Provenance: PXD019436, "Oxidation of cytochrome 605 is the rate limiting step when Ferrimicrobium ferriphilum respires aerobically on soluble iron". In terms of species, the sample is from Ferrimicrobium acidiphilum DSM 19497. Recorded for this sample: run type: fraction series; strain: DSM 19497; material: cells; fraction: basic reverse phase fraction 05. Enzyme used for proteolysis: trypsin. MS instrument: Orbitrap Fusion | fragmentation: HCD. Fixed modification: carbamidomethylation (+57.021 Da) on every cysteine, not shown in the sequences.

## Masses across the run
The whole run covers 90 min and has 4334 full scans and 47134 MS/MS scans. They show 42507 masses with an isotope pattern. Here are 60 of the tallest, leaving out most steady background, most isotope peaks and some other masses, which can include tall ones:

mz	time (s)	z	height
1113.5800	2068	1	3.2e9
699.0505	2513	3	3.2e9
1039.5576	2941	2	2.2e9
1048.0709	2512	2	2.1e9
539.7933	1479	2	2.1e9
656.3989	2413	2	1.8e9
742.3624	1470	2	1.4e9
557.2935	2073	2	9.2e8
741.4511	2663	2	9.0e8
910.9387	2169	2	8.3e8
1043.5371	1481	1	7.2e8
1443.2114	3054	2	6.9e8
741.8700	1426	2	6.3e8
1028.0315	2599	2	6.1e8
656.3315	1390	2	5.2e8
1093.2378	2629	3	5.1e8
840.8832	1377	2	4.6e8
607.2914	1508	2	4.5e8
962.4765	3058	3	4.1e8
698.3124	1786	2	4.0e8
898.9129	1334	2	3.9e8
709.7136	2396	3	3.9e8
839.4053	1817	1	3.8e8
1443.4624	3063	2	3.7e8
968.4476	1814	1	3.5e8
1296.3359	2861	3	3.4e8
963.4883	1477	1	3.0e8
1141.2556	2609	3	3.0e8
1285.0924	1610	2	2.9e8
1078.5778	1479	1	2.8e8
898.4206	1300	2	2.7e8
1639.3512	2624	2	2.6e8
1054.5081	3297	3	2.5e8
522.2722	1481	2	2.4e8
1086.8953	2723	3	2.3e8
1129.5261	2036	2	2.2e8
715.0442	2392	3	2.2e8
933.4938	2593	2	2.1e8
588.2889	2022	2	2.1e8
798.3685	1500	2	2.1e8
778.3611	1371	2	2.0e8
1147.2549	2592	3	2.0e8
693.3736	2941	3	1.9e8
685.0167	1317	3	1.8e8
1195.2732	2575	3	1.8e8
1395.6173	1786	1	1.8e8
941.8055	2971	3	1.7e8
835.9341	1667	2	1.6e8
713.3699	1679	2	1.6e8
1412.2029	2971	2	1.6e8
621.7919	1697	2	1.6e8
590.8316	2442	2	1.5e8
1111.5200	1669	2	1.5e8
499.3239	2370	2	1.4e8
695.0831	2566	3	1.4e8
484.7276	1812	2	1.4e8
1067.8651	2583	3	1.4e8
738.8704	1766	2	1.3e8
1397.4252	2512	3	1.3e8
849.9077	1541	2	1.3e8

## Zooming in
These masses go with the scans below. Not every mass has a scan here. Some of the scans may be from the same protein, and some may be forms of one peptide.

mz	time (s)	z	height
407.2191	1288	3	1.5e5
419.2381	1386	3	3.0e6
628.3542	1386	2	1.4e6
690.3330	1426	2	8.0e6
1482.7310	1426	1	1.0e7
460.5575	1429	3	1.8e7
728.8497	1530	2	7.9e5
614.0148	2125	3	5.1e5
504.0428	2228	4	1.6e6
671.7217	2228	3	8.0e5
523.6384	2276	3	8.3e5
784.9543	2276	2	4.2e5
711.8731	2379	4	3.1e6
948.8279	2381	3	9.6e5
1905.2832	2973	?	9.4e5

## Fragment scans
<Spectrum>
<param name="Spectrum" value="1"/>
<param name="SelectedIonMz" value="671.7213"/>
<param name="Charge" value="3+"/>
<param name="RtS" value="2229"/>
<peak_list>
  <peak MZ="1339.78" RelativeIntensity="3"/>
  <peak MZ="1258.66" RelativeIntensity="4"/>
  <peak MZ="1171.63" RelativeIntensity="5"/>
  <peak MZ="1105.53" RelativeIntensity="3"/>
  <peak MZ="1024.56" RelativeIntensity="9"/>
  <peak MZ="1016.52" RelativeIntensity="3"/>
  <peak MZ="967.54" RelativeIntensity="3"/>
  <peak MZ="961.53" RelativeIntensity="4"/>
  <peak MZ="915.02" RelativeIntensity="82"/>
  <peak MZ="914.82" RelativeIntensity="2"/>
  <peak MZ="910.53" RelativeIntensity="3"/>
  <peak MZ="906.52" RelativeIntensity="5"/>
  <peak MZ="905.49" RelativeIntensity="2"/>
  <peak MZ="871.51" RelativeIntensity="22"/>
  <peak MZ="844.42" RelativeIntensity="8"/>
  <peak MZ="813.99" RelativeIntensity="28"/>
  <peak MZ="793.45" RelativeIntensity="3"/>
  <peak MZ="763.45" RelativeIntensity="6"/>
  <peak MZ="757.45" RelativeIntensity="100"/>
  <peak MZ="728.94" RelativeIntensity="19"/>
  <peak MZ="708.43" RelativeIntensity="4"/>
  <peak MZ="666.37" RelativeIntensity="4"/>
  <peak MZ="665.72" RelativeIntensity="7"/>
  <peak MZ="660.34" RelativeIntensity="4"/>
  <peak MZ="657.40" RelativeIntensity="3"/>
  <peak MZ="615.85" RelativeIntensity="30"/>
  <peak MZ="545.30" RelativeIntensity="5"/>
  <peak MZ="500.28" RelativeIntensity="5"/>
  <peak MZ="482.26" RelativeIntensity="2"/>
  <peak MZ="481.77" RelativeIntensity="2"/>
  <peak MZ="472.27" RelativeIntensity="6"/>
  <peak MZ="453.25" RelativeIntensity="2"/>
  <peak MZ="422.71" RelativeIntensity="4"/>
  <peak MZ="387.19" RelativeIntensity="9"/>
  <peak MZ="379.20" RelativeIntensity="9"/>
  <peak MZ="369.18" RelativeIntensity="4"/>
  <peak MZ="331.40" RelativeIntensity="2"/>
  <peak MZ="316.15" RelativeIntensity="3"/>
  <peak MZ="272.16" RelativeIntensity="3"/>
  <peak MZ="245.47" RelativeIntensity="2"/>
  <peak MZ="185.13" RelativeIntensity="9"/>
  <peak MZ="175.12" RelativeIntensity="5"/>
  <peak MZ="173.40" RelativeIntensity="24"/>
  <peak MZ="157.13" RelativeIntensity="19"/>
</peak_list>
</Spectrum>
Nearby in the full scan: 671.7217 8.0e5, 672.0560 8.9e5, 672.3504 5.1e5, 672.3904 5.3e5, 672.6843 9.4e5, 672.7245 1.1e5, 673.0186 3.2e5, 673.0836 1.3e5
Possible sequences:
1. ALSDLGLIPSTLREPFKR	0.90
Protein: Leucine--tRNA ligase (leuS, A0A0D8FV22)
Ions assigned:
157.13	a(2)
175.12	y(1)
185.13	b(2)
272.16	b(3)
316.15	int(LSD)
369.18	b(4)-H2O
387.19	b(4)
472.27	a(5)
482.26	b(5)-H2O
500.28	b(5)
615.85	y(10)^2
665.72	precursor-H2O^3
728.94	y(12)^2
757.45	y(13)^2
813.99	y(14)^2
871.51	y(15)^2
906.52	y(16)-NH3^2
915.02	y(16)^2
967.54	b(10)

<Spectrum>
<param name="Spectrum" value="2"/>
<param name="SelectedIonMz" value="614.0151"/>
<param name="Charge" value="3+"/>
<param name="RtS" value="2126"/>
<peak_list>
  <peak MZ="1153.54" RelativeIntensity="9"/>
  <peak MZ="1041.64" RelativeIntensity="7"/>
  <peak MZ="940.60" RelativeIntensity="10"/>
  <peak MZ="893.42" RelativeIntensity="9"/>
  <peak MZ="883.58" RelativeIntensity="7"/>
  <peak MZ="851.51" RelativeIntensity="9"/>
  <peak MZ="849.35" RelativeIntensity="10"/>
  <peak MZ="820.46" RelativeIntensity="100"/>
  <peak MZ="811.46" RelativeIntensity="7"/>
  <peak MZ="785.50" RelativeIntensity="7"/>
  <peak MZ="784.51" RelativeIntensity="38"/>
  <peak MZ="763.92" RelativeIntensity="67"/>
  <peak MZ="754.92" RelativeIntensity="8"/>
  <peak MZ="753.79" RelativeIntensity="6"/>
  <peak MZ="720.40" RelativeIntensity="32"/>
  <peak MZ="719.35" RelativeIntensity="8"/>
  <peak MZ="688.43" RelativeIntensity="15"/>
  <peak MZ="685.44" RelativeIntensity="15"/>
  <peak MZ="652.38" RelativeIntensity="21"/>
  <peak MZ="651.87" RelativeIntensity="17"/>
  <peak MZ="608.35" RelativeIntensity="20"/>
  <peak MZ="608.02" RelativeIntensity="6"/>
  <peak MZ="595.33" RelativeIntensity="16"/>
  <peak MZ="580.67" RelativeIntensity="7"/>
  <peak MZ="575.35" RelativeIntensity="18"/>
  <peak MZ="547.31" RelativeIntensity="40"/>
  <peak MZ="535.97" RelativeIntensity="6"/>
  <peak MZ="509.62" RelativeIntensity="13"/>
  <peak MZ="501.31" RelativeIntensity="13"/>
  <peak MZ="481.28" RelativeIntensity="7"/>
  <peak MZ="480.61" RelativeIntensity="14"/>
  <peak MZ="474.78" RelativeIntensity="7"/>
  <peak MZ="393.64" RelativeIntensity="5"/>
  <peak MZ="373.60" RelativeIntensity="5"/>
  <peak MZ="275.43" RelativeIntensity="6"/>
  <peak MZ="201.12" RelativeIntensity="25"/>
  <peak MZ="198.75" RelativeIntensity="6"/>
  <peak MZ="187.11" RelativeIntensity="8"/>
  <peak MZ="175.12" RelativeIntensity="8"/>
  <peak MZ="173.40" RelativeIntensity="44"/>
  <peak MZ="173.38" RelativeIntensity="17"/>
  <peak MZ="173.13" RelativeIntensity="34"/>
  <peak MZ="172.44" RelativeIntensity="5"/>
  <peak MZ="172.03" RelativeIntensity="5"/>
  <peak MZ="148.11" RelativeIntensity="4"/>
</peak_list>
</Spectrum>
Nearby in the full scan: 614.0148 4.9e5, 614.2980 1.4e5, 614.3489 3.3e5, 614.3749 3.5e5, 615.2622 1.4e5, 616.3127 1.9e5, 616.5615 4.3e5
Possible sequences:
1. TVLSHLSLILSTERDR	0.90
Protein: Uncharacterized protein (FEAC_19770, A0A0D8FVH6)
Ions assigned:
173.13	a(2)
175.12	y(1)
201.12	b(2)
509.62	y(13)^3
547.31	y(14)^3
595.33	y(10)^2
608.02	precursor-H2O^3
608.35	precursor-NH3^3
651.87	y(11)^2
652.38	y(11)^2 M+1
720.40	y(12)^2
754.92	y(13)-H2O^2
763.92	y(13)^2
811.46	y(14)-H2O^2
820.46	y(14)^2
Further peaks fit a co-eluting peptide: SVTGVVALGAVVR, charge 2, m/z 614.37; its peaks: b(2) 187.11, y(5) 501.31, y(7) 685.44, y(8) 784.51, y(9) 883.58, y(10) 940.60, y(11) 1041.64

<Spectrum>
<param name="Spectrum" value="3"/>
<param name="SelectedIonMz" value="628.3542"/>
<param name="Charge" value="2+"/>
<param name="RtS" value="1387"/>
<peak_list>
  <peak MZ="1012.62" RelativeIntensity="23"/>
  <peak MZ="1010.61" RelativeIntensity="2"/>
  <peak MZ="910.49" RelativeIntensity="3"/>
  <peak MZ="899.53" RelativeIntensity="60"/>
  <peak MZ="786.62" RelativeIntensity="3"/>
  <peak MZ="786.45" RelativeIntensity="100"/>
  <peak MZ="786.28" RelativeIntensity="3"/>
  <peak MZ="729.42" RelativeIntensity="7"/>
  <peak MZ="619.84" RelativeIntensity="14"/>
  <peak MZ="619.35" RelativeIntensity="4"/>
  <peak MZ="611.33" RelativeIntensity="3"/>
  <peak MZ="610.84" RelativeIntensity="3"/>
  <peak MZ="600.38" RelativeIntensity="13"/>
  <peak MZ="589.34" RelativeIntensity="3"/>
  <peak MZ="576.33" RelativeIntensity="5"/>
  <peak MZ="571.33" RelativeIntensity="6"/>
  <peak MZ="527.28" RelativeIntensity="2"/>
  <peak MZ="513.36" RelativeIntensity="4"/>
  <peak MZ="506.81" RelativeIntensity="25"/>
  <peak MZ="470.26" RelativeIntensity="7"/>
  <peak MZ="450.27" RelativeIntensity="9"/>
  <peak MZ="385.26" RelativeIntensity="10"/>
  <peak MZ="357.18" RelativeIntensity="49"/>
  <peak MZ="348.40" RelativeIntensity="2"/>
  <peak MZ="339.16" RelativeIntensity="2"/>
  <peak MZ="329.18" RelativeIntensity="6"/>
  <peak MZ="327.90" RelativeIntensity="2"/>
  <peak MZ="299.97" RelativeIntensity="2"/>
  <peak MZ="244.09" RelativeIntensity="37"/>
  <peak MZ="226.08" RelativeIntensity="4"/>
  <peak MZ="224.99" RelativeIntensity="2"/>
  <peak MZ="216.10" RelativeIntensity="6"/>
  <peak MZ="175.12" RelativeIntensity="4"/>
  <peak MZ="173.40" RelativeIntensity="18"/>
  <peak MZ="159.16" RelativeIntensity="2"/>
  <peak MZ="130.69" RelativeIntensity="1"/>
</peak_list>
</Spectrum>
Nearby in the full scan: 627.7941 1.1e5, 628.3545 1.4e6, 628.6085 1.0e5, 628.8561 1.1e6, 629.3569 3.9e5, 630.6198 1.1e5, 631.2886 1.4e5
Possible sequences:
1. NELIGESKPLR	0.99
Protein: Uncharacterized protein (FEAC_19770, A0A0D8FVH6)
Ions assigned:
175.12	y(1)
216.10	a(2)
226.08	b(2)-H2O
244.09	b(2)
329.18	a(3)
339.16	b(3)-H2O
357.18	b(3)
385.26	y(3)
450.27	y(8)^2
470.26	b(4)
506.81	y(9)^2
513.36	y(4)
527.28	b(5)
571.33	y(10)^2
600.38	y(5)
619.35	precursor-H2O^2
619.84	precursor-NH3^2
729.42	y(6)
786.45	y(7)
899.53	y(8)
1012.62	y(9)

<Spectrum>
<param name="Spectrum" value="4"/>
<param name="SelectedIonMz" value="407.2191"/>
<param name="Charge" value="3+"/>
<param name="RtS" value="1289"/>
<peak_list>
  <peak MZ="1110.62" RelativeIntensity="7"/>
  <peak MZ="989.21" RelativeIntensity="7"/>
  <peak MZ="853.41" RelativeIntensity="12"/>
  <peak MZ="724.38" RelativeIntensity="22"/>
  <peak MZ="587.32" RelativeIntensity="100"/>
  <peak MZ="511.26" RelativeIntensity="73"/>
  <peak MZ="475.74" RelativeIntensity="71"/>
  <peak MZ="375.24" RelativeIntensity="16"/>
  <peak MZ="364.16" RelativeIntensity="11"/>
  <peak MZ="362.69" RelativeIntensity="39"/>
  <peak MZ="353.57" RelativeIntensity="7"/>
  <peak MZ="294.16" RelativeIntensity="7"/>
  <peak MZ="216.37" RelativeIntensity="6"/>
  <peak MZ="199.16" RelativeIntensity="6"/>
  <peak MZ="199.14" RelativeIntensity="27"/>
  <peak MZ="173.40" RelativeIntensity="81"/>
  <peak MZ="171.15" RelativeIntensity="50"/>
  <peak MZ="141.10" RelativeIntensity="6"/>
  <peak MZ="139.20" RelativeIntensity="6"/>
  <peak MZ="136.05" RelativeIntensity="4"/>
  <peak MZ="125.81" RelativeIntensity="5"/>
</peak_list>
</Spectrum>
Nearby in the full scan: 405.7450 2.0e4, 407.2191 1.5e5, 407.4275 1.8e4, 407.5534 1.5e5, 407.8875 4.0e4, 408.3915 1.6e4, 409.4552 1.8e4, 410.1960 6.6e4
Possible sequences:
1. VVAPEHPDLSR	0.99
Protein: Leucine--tRNA ligase (leuS, A0A0D8FV22)
Ions assigned:
171.15	a(2)
199.14	b(2)
294.16	y(5)^2
362.69	y(6)^2
364.16	int(PEH)
375.24	y(3)
475.74	y(8)^2
511.26	y(9)^2
587.32	y(5)
724.38	y(6)
853.41	y(7)

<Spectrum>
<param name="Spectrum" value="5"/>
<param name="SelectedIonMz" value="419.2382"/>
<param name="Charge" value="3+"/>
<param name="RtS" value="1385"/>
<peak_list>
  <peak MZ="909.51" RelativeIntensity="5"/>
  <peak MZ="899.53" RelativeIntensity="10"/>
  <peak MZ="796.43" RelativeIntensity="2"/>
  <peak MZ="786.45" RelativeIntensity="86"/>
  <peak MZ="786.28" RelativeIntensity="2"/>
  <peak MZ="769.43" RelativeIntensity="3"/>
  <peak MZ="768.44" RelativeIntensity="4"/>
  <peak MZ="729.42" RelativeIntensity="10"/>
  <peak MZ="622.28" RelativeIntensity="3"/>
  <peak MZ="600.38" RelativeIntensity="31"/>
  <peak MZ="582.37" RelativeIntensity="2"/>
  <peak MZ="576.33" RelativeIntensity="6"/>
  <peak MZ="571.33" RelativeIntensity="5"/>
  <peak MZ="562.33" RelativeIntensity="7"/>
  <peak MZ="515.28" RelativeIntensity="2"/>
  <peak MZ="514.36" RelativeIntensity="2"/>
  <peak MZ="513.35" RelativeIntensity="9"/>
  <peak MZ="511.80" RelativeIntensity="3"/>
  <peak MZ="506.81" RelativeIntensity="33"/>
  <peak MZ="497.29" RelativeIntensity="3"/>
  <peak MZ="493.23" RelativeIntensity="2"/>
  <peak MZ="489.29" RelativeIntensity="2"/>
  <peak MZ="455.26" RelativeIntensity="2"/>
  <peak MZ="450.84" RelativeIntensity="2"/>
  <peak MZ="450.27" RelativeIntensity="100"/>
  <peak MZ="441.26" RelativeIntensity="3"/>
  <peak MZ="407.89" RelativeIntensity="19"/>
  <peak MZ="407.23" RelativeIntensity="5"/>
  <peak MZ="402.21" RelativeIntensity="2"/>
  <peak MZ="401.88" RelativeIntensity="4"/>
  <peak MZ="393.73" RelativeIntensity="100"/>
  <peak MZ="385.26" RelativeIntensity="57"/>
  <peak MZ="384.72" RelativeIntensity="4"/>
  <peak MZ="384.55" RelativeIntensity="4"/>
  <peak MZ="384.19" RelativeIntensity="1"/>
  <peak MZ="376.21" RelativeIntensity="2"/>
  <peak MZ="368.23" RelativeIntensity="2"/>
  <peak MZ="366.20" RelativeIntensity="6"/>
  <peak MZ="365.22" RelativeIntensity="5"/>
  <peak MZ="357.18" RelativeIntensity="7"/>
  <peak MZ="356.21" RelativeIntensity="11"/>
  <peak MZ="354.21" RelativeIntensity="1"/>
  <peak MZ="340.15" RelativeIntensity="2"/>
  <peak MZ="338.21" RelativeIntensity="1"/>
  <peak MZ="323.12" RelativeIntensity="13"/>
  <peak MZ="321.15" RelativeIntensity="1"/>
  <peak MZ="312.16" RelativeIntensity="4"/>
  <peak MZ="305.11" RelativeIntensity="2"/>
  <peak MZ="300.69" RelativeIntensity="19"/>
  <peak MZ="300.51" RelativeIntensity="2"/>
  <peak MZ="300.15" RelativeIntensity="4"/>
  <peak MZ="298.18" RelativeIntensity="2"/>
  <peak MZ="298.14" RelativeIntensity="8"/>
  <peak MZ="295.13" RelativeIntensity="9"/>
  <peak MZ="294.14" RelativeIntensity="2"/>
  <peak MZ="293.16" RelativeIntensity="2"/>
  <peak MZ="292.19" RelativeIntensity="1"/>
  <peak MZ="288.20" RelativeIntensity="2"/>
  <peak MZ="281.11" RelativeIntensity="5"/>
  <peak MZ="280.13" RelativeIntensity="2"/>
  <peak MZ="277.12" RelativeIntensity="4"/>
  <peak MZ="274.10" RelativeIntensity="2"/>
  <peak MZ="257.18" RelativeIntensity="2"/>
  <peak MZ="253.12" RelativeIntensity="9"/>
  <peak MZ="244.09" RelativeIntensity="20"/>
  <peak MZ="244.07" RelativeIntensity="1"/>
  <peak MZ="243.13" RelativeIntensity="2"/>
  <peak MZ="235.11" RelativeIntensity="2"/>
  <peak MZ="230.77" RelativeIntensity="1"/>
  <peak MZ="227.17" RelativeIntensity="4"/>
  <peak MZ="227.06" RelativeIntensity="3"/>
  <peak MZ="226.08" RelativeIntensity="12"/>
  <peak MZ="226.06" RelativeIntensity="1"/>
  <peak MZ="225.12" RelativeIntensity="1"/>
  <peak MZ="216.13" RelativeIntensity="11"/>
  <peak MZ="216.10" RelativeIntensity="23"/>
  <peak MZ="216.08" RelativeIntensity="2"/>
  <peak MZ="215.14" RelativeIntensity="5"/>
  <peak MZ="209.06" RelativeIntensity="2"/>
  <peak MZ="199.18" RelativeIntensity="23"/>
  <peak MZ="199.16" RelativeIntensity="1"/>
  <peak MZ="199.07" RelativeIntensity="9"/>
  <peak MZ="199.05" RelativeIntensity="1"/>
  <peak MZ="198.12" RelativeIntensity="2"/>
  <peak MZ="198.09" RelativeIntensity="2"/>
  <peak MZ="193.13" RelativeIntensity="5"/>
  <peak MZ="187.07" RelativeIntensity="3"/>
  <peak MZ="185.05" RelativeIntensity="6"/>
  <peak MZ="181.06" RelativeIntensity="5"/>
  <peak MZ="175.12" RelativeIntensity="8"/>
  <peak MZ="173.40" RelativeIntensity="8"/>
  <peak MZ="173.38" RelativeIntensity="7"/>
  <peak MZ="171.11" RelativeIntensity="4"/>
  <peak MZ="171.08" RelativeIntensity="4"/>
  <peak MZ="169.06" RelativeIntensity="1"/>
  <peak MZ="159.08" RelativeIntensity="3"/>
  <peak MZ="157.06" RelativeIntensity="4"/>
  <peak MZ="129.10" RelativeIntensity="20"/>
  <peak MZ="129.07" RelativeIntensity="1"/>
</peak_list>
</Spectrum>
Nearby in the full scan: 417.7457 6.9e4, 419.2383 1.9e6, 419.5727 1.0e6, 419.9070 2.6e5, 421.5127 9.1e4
Same neutral mass as scan 3, at another charge and at about the same time. Recurring here: that scan's y(4), y(5), y(6), y(7), y(8), y(8)^2, y(9)^2 and y(10)^2.
Possible sequences:
1. NELIGESKPLR	0.99
Protein: Uncharacterized protein (FEAC_19770, A0A0D8FVH6)
Ions assigned:
159.08	int(GE-CO)
169.06	int(GE-H2O)
171.11	int(IG)
175.12	y(1)
187.07	int(GE)
193.13	y(3)^2
198.12	int(SK-H2O)
199.18	int(LI-CO)
215.14	int(EL-CO)
216.10	a(2)
216.13	int(SK)
225.12	int(EL-H2O)
226.08	b(2)-H2O
227.06	b(2)-NH3
227.17	int(LI)
243.13	int(EL)
244.09	b(2)
257.18	y(4)^2
274.10	int(GES)
288.20	y(2)
300.15	int(IGE)
300.51	y(8)^3
300.69	y(5)^2
340.15	b(3)-NH3
356.21	y(6)-H2O^2
357.18	b(3)
365.22	y(6)^2
368.23	y(3)-NH3
384.72	y(7)-H2O^2
385.26	y(3)
393.73	y(7)^2
441.26	y(8)-H2O^2
450.27	y(8)^2
506.81	y(9)^2
513.35	y(4)
562.33	y(10)-H2O^2
571.33	y(10)^2
582.37	y(5)-H2O
600.38	y(5)
729.42	y(6)
768.44	y(7)-H2O
786.45	y(7)
899.53	y(8)

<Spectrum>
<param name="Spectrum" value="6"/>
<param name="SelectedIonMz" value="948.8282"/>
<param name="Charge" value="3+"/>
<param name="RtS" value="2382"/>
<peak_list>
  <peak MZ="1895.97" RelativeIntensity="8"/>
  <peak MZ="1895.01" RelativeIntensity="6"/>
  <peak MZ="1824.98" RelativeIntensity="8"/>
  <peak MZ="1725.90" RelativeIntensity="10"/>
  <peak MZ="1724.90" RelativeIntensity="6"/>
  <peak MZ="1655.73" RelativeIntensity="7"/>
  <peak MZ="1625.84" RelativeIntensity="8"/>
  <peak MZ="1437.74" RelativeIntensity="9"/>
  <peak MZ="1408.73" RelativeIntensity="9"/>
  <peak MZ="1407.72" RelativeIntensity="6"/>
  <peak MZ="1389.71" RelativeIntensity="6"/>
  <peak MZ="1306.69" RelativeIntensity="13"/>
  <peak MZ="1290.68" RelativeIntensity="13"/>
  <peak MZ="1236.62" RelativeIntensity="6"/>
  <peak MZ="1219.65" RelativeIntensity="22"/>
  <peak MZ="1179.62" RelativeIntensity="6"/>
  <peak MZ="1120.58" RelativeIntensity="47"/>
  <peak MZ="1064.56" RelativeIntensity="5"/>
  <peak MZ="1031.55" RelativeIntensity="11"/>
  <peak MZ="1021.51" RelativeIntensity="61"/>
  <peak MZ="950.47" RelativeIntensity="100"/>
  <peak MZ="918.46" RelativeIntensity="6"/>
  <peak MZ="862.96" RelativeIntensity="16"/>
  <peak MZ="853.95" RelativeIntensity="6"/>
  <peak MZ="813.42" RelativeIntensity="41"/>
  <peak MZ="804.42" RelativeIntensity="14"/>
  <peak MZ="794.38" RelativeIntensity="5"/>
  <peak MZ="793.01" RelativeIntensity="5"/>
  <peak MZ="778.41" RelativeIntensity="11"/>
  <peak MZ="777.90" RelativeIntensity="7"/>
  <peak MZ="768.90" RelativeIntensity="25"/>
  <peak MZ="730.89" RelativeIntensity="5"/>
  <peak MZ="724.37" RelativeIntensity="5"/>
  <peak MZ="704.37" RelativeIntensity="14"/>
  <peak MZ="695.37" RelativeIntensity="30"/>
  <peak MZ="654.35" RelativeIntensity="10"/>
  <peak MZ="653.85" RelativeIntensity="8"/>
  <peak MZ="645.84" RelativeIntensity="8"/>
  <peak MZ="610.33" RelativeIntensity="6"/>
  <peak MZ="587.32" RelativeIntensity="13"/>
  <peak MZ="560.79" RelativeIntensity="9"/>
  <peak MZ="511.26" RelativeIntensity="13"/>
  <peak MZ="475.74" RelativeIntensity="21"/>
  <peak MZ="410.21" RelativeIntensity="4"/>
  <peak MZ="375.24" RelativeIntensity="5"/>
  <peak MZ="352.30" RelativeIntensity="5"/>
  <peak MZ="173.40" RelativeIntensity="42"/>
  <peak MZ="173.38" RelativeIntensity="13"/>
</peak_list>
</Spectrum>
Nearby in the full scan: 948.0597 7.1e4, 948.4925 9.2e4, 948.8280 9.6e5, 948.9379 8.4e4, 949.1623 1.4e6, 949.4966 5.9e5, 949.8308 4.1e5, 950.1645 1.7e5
Compared with scan 4, this peptide measures about 1624.83 Da heavier. Recurring here: scan 4's y(3), y(5), y(6), y(8)^2 and y(9)^2.
Possible sequences:
1. VFTTRPDTIFGATFAVVAPEHPDLSR	0.90
Protein: Leucine--tRNA ligase (leuS, A0A0D8FV22)
Ions assigned:
375.24	y(3)
475.74	y(8)^2
511.26	y(9)^2
560.79	y(10)^2
587.32	y(5)
610.33	y(11)^2
645.84	y(12)^2
653.85	b(12)^2
654.35	b(12)^2 M+1
695.37	b(13)-H2O^2
704.37	b(13)^2
724.37	y(6)
768.90	b(14)-H2O^2
777.90	b(14)^2
804.42	b(15)-H2O^2
813.42	b(15)^2
853.95	b(16)-H2O^2
862.96	b(16)^2
918.46	b(8)
950.47	y(8)
1021.51	y(9)
1031.55	b(9)
1120.58	y(10)
1219.65	y(11)
1290.68	y(12)
1306.69	b(12)
1389.71	b(13)-H2O
1407.72	b(13)
1408.73	b(13) M+1
1437.74	y(13)
1625.84	b(15)
1724.90	b(16)
1725.90	b(16) M+1
1895.01	b(18)

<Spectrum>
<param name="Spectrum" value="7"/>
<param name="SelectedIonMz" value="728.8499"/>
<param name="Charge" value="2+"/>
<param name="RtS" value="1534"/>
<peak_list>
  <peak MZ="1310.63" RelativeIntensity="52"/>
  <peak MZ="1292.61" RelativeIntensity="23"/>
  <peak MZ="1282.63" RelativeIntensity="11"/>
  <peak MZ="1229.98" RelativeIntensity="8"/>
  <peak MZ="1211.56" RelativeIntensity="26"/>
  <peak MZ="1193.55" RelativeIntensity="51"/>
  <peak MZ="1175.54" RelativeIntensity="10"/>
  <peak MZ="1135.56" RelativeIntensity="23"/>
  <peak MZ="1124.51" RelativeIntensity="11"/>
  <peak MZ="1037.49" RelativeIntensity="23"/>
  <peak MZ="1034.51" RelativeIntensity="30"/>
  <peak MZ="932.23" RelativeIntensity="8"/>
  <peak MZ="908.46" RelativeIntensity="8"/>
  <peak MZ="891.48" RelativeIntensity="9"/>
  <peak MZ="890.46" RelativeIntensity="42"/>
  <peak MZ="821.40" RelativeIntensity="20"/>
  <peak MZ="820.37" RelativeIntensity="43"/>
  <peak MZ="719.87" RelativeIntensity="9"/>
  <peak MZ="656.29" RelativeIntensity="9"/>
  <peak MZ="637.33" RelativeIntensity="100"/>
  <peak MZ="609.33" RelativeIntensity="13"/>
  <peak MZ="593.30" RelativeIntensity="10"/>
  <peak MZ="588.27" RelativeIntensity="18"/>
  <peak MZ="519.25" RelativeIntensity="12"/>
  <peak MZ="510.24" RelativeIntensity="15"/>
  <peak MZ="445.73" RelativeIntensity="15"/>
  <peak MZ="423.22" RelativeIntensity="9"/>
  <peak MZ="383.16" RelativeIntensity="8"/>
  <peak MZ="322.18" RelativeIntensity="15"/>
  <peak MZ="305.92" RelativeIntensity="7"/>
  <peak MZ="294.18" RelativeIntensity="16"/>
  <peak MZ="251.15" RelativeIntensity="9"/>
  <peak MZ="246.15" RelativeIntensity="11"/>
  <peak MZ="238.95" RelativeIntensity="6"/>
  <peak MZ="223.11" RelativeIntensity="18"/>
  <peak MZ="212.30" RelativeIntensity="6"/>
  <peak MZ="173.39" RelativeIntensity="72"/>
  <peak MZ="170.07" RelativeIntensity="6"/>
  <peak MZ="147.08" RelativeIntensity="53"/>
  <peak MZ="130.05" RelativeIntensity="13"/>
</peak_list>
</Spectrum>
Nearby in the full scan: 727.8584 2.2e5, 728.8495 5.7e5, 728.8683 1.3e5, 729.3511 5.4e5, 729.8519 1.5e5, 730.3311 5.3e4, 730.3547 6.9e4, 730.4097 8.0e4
Possible sequences:
1. HITDGLPSSESSVQ	0.99
Protein: Uncharacterized protein (FEAC_19770, A0A0D8FVH6)
Ions assigned:
130.05	y(1)-NH3
147.08	y(1)
246.15	y(2)
251.15	b(2)
445.73	b(9)-H2O^2
510.24	b(10)-H2O^2
519.25	b(10)^2
609.33	a(6)
637.33	b(6)
820.37	y(8)
908.46	b(9)
1037.49	b(10)
1193.55	b(12)-H2O
1211.56	b(12)
1282.63	a(13)
1292.61	b(13)-H2O
1310.63	b(13)

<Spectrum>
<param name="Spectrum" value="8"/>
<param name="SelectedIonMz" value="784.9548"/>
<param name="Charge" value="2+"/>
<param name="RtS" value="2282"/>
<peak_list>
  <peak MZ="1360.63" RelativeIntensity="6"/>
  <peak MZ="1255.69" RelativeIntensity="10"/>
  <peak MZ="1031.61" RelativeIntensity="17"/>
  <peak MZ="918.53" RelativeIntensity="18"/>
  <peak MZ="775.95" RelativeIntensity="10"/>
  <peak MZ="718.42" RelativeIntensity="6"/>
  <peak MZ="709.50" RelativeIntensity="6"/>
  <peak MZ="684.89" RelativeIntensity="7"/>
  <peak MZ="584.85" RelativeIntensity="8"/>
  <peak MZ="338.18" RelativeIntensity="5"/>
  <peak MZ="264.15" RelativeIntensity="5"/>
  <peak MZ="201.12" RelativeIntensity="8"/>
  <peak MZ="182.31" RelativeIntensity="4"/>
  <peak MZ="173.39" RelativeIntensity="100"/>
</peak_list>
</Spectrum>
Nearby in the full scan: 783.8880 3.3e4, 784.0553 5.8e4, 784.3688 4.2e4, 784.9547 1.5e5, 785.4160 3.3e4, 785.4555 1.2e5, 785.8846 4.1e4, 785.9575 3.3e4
Relative to scan 2, the neutral mass is about 271.13 Da lighter. Recurring here: scan 2's b(2). Shifted by that mass, divided by the ion's charge: that scan's y(12)^2 to 584.85 (y(10)^2 here), y(14)^2 to 684.89 (y(12)^2 here).
Possible sequences:
1. TVLSHLSLILSTER	0.90
Protein: Uncharacterized protein (FEAC_19770, A0A0D8FVH6)
Ions assigned:
201.12	b(2)
584.85	y(10)^2
684.89	y(12)^2
718.42	y(6)
775.95	precursor-H2O^2
918.53	y(8)
1031.61	y(9)
1255.69	y(11)

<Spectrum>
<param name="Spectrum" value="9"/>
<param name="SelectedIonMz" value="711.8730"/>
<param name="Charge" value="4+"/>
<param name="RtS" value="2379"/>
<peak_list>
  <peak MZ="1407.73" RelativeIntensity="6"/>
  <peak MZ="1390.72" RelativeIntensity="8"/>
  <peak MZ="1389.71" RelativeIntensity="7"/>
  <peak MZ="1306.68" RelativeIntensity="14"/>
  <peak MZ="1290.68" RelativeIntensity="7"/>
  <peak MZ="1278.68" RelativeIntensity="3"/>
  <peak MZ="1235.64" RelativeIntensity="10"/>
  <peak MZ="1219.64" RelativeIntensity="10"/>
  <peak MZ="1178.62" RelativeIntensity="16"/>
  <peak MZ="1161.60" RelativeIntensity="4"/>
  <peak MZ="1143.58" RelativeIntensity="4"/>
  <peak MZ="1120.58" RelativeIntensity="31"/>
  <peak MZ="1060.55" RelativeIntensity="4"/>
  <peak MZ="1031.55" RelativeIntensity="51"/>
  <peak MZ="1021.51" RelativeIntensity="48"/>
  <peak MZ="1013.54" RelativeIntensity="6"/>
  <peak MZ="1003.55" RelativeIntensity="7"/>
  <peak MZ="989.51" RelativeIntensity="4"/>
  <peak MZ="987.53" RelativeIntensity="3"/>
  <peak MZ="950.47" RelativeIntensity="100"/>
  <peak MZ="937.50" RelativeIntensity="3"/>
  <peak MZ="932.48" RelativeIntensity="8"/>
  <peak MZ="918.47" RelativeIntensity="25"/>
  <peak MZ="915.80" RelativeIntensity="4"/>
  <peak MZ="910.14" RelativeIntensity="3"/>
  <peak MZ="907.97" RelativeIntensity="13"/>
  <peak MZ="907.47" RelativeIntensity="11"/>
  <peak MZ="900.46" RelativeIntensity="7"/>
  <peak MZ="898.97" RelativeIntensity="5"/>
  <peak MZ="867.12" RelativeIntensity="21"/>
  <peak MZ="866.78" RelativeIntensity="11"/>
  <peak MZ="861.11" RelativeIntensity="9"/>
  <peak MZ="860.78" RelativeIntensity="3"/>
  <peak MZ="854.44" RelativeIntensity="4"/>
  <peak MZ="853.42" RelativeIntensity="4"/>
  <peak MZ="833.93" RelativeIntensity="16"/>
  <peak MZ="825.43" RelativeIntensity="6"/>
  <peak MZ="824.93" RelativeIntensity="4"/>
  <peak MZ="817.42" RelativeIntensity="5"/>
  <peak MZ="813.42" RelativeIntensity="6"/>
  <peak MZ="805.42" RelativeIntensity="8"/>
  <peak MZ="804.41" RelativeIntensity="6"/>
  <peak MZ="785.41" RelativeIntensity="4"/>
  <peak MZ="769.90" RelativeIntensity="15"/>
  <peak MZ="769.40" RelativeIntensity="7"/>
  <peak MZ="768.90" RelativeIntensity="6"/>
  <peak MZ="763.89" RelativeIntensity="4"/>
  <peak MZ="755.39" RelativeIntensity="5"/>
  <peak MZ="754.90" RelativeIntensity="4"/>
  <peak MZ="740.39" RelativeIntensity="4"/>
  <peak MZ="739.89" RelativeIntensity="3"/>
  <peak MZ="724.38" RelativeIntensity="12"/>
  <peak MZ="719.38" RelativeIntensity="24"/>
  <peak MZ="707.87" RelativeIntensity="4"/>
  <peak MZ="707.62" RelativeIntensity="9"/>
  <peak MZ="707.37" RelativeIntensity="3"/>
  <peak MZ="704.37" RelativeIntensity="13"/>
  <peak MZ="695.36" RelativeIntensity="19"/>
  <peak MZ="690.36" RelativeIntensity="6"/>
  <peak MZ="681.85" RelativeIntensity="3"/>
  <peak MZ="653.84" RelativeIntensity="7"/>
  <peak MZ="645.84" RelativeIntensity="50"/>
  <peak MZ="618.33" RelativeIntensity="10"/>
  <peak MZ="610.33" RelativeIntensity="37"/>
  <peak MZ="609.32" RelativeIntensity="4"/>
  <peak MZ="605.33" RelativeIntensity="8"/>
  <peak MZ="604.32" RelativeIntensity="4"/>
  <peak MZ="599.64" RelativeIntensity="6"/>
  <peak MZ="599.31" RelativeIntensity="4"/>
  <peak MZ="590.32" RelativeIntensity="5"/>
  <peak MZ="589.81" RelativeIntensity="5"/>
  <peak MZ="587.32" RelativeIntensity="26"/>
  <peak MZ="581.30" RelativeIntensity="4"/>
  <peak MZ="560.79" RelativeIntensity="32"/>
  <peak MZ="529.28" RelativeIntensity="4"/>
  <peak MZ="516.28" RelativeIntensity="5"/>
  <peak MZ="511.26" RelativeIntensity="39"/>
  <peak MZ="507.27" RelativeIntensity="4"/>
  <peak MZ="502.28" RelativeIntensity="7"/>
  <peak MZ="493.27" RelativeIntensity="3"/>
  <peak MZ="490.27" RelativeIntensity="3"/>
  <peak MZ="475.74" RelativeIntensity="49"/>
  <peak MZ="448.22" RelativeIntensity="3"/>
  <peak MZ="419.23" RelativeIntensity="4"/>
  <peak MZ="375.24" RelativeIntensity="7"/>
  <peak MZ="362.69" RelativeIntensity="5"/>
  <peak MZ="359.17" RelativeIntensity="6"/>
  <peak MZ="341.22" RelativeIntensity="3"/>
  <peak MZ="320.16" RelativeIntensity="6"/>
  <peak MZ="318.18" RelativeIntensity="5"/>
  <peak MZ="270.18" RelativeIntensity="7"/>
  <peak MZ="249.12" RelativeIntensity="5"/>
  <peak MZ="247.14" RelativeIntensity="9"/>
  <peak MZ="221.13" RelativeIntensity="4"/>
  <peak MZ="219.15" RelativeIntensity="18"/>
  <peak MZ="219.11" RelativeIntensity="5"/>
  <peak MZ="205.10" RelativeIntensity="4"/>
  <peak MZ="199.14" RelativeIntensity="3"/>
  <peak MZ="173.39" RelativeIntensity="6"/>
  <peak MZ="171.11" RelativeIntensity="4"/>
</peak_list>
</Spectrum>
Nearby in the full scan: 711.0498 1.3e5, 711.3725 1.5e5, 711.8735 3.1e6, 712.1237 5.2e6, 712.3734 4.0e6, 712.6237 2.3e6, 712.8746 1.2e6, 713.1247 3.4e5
Same neutral mass as scan 6, in a different charge state and at about the same time. The peaks in common include scan 6's y(9), y(9)^2, y(10), y(10)^2, y(11), y(11)^2, y(12) and y(12)^2.
Possible sequences:
1. VFTTRPDTIFGATFAVVAPEHPDLSR	0.99
Protein: Leucine--tRNA ligase (leuS, A0A0D8FV22)
Ions assigned:
171.11	int(AV)
199.14	int(VV)
205.10	int(FG)
219.11	int(FA)
219.15	a(2)
221.13	int(FT-CO)
247.14	b(2)
249.12	int(FT)
270.18	int(AVV)
318.18	int(IFG)
320.16	int(ATF)
341.22	int(AVVA)
362.69	y(6)^2
375.24	y(3)
419.23	int(TIFG)
475.74	y(8)^2
490.27	y(4)
507.27	b(9)-H2O^2
511.26	y(9)^2
516.28	b(9)^2
560.79	y(10)^2
581.30	b(10)-NH3^2
587.32	y(5)
589.81	b(10)^2
590.32	b(10)^2 M+1
609.32	b(11)-H2O^2
610.33	y(11)^2
618.33	b(11)^2
645.84	y(12)^2
653.84	b(12)^2
695.36	b(13)-H2O^2
704.37	b(13)^2
707.37	precursor-H2O^4
707.62	precursor-NH3^4
707.87	precursor-NH3^4 M+1
719.38	y(13)^2
724.38	y(6)
768.90	b(14)-H2O^2
769.40	b(14)-H2O^2 M+1
769.90	y(14)^2
804.41	b(15)-H2O^2
805.42	y(15)^2
813.42	b(15)^2
817.42	b(7)
824.93	y(16)-H2O^2
825.43	y(16)-H2O^2 M+1
833.93	y(16)^2
853.42	y(7)
854.44	b(16)-NH3^2
866.78	y(24)^3
867.12	y(24)^3 M+1
900.46	b(8)-H2O
907.47	y(17)^2
907.97	y(17)^2 M+1
915.80	y(25)^3
918.47	b(8)
950.47	y(8)
987.53	b(19)-H2O^2
1013.54	b(9)-H2O
1021.51	y(9)
1031.55	b(9)
1120.58	y(10)
1161.60	b(10)-NH3
1178.62	b(10)
1219.64	y(11)
1235.64	b(11)
1278.68	a(12)
1290.68	y(12)
1306.68	b(12)
1389.71	b(13)-H2O
1390.72	b(13)-H2O M+1
1407.73	b(13)

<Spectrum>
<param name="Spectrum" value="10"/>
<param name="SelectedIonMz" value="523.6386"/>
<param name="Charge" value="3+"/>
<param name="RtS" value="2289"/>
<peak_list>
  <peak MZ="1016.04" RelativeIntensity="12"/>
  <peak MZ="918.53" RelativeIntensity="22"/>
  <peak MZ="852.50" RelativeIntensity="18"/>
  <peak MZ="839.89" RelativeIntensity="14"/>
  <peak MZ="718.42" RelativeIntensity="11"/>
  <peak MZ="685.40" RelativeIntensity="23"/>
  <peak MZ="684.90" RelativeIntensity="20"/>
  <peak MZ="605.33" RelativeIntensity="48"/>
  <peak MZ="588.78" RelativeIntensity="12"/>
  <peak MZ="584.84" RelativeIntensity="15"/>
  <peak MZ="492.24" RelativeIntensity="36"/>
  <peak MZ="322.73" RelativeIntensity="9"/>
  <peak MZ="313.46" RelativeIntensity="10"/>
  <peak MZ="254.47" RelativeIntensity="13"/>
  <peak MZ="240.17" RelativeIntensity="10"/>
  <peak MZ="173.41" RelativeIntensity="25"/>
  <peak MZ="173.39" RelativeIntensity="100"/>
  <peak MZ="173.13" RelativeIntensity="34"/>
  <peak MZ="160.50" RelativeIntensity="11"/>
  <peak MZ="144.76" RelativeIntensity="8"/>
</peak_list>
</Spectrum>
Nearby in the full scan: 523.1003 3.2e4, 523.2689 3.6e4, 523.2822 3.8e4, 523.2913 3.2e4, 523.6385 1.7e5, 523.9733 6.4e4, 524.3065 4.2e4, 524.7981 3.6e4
The same neutral mass as scan 8, at another charge and at about the same time. Shared peaks include that scan's y(6), y(8), y(10)^2 and y(12)^2.
Possible sequences:
1. TVLSHLSLILSTER	0.90
Protein: Uncharacterized protein (FEAC_19770, A0A0D8FVH6)
Ions assigned:
173.13	a(2)
492.24	y(4)
584.84	y(10)^2
605.33	y(5)
684.90	y(12)^2
685.40	y(12)^2 M+1
718.42	y(6)
918.53	y(8)

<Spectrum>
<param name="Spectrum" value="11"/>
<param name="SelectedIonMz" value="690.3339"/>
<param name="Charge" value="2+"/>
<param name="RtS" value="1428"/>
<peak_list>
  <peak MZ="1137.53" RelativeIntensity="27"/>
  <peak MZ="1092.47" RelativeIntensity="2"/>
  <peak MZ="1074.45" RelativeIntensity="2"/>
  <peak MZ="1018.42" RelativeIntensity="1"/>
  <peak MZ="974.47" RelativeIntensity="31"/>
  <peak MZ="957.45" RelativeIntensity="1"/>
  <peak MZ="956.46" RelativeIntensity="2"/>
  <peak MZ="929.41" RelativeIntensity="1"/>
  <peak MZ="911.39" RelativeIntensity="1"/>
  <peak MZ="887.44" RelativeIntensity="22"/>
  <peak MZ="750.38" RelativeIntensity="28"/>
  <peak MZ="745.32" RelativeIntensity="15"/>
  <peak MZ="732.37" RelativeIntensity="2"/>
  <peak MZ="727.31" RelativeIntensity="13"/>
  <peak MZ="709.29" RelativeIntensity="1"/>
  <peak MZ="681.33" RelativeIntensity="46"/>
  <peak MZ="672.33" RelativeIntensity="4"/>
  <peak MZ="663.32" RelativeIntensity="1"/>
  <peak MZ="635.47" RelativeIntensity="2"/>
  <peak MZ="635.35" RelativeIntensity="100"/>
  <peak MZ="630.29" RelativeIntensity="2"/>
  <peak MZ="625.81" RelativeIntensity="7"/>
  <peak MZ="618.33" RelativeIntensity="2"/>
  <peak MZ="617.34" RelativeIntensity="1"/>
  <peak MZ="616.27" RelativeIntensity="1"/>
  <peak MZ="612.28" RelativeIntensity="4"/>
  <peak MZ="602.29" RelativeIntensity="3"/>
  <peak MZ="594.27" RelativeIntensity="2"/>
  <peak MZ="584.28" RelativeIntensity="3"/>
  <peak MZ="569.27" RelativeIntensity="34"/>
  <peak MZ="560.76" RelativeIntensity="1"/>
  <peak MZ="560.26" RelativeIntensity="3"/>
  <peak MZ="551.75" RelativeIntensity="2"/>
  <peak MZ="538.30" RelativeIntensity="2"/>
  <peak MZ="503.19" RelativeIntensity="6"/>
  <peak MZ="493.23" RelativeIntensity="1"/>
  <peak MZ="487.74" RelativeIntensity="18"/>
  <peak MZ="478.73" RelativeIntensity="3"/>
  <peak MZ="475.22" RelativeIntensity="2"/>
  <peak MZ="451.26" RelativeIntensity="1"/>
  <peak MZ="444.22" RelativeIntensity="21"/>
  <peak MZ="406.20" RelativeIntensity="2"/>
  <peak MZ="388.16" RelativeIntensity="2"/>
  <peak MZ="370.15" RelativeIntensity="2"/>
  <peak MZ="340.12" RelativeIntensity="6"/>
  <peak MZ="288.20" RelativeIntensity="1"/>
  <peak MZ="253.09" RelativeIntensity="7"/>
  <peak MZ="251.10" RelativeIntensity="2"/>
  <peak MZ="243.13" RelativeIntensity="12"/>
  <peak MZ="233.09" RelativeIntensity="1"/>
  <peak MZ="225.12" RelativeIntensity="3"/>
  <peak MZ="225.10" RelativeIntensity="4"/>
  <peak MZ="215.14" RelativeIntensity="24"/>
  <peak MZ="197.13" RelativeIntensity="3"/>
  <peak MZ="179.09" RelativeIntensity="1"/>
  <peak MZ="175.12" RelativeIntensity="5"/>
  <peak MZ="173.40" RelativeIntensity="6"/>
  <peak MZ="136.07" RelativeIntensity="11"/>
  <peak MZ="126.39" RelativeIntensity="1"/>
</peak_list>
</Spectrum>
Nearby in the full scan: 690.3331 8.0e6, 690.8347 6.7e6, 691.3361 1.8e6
Possible sequences:
1. EIYSHDPSYIR	0.99
Protein: Leucine--tRNA ligase (leuS, A0A0D8FV22)
Ions assigned:
136.07	immonium Y
175.12	y(1)
215.14	a(2)
225.10	int(SH)
225.12	b(2)-H2O
233.09	int(YS-H2O)
243.13	b(2)
251.10	int(YS)
253.09	int(HD)
288.20	y(2)
340.12	int(SHD)
370.15	int(YSH-H2O)
388.16	int(YSH)
406.20	b(3)
444.22	y(7)^2
451.26	y(3)
475.22	b(4)-H2O
478.73	y(8)-H2O^2
487.74	y(8)^2
493.23	b(4)
503.19	int(YSHD)
538.30	y(4)
560.26	y(9)-H2O^2
560.76	y(9)-NH3^2
569.27	y(9)^2
594.27	b(10)-H2O^2
602.29	a(5)
612.28	b(5)-H2O
617.34	y(5)-H2O
618.33	y(5)-NH3
625.81	y(10)^2
630.29	b(5)
635.35	y(5)
681.33	precursor-H2O^2
727.31	b(6)-H2O
732.37	y(6)-H2O
745.32	b(6)
750.38	y(6)
887.44	y(7)
911.39	b(8)-H2O
929.41	b(8)
956.46	y(8)-H2O
957.45	y(8)-NH3
974.47	y(8)
1074.45	b(9)-H2O
1092.47	b(9)
1137.53	y(9)

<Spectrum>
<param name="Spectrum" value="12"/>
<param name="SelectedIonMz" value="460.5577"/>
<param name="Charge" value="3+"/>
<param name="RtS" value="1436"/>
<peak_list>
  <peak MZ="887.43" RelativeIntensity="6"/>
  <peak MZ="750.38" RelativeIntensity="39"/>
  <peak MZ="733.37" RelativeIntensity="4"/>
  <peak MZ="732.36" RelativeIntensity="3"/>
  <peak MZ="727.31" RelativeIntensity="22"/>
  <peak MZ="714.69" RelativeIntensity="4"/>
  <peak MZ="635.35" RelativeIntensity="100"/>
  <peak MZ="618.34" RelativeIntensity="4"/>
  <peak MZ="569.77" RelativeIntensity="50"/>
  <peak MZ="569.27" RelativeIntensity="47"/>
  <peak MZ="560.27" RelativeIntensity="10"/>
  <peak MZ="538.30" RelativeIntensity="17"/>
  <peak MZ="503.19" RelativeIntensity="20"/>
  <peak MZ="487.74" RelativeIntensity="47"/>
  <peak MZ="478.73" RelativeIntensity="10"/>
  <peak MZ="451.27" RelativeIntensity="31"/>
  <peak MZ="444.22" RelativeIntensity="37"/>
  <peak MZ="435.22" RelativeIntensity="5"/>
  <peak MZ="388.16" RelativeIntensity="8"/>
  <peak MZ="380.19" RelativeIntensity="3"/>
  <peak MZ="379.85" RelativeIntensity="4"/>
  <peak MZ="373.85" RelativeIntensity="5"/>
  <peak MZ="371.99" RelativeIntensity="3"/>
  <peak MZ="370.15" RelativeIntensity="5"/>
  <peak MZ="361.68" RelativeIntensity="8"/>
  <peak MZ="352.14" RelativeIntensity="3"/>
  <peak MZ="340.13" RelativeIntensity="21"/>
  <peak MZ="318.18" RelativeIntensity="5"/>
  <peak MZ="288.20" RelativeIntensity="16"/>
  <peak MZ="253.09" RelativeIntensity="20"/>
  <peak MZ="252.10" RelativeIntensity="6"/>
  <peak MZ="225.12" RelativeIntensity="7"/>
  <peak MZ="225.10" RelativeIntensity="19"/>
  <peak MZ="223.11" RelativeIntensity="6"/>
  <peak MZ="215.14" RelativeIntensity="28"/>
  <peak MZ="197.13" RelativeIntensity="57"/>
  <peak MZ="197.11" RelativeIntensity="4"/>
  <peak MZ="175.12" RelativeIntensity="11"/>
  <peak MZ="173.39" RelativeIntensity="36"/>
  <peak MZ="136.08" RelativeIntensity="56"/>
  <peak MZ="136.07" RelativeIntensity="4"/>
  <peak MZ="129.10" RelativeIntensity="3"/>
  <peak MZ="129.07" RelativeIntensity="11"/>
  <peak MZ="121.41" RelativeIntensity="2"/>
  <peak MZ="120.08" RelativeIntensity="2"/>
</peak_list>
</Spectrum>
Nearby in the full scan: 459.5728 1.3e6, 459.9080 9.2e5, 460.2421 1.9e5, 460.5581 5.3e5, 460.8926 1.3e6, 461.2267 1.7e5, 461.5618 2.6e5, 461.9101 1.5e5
Same neutral mass as scan 11, at another charge and at about the same time. Recurring here: scan 11's y(3), y(4), y(5), y(6), y(7), y(7)^2, y(8)^2 and y(9)^2.
Possible sequences:
1. EIYSHDPSYIR	0.99
Protein: Leucine--tRNA ligase (leuS, A0A0D8FV22)
Ions assigned:
136.08	immonium Y
175.12	y(1)
215.14	a(2)
225.10	int(SH)
225.12	b(2)-H2O
253.09	int(HD)
288.20	y(2)
318.18	y(5)^2
340.13	int(SHD)
370.15	int(YSH-H2O)
379.85	y(9)^3
388.16	int(YSH)
435.22	y(7)-H2O^2
444.22	y(7)^2
451.27	y(3)
478.73	y(8)-H2O^2
487.74	y(8)^2
503.19	int(YSHD)
538.30	y(4)
560.27	y(9)-H2O^2
569.27	y(9)^2
569.77	y(9)^2 M+1
635.35	y(5)
727.31	b(6)-H2O
732.36	y(6)-H2O
750.38	y(6)
887.43	y(7)

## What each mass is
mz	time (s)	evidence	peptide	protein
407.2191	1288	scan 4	VVAPEHPDLSR	leuS
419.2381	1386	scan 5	NELIGESKPLR	Uncharacterized protein (A0A0D8FVH6)
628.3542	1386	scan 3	NELIGESKPLR	Uncharacterized protein (A0A0D8FVH6)
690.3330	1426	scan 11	EIYSHDPSYIR	leuS
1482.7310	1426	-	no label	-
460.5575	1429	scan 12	EIYSHDPSYIR	leuS
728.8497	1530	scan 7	HITDGLPSSESSVQ	Uncharacterized protein (A0A0D8FVH6)
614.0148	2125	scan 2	TVLSHLSLILSTERDR	Uncharacterized protein (A0A0D8FVH6)
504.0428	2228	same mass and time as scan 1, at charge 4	ALSDLGLIPSTLREPFKR	leuS
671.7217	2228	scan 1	ALSDLGLIPSTLREPFKR	leuS
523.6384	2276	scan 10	TVLSHLSLILSTER	Uncharacterized protein (A0A0D8FVH6)
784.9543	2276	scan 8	TVLSHLSLILSTER	Uncharacterized protein (A0A0D8FVH6)
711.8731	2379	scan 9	VFTTRPDTIFGATFAVVAPEHPDLSR	leuS
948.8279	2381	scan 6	VFTTRPDTIFGATFAVVAPEHPDLSR	leuS
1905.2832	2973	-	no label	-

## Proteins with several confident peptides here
- Scans 1, 4, 6, 9, 11 and 12: 4 peptides of Leucine--tRNA ligase (leuS, A0A0D8FV22). These scans cover residues 133-143, 255-280 and 559-576 of its 820 residues.
- Scans 2, 3, 5, 7, 8 and 10: 4 peptides of Uncharacterized protein (FEAC_19770, A0A0D8FVH6). These scans cover residues 59-69, 92-105 and 285-300 of its 304 residues.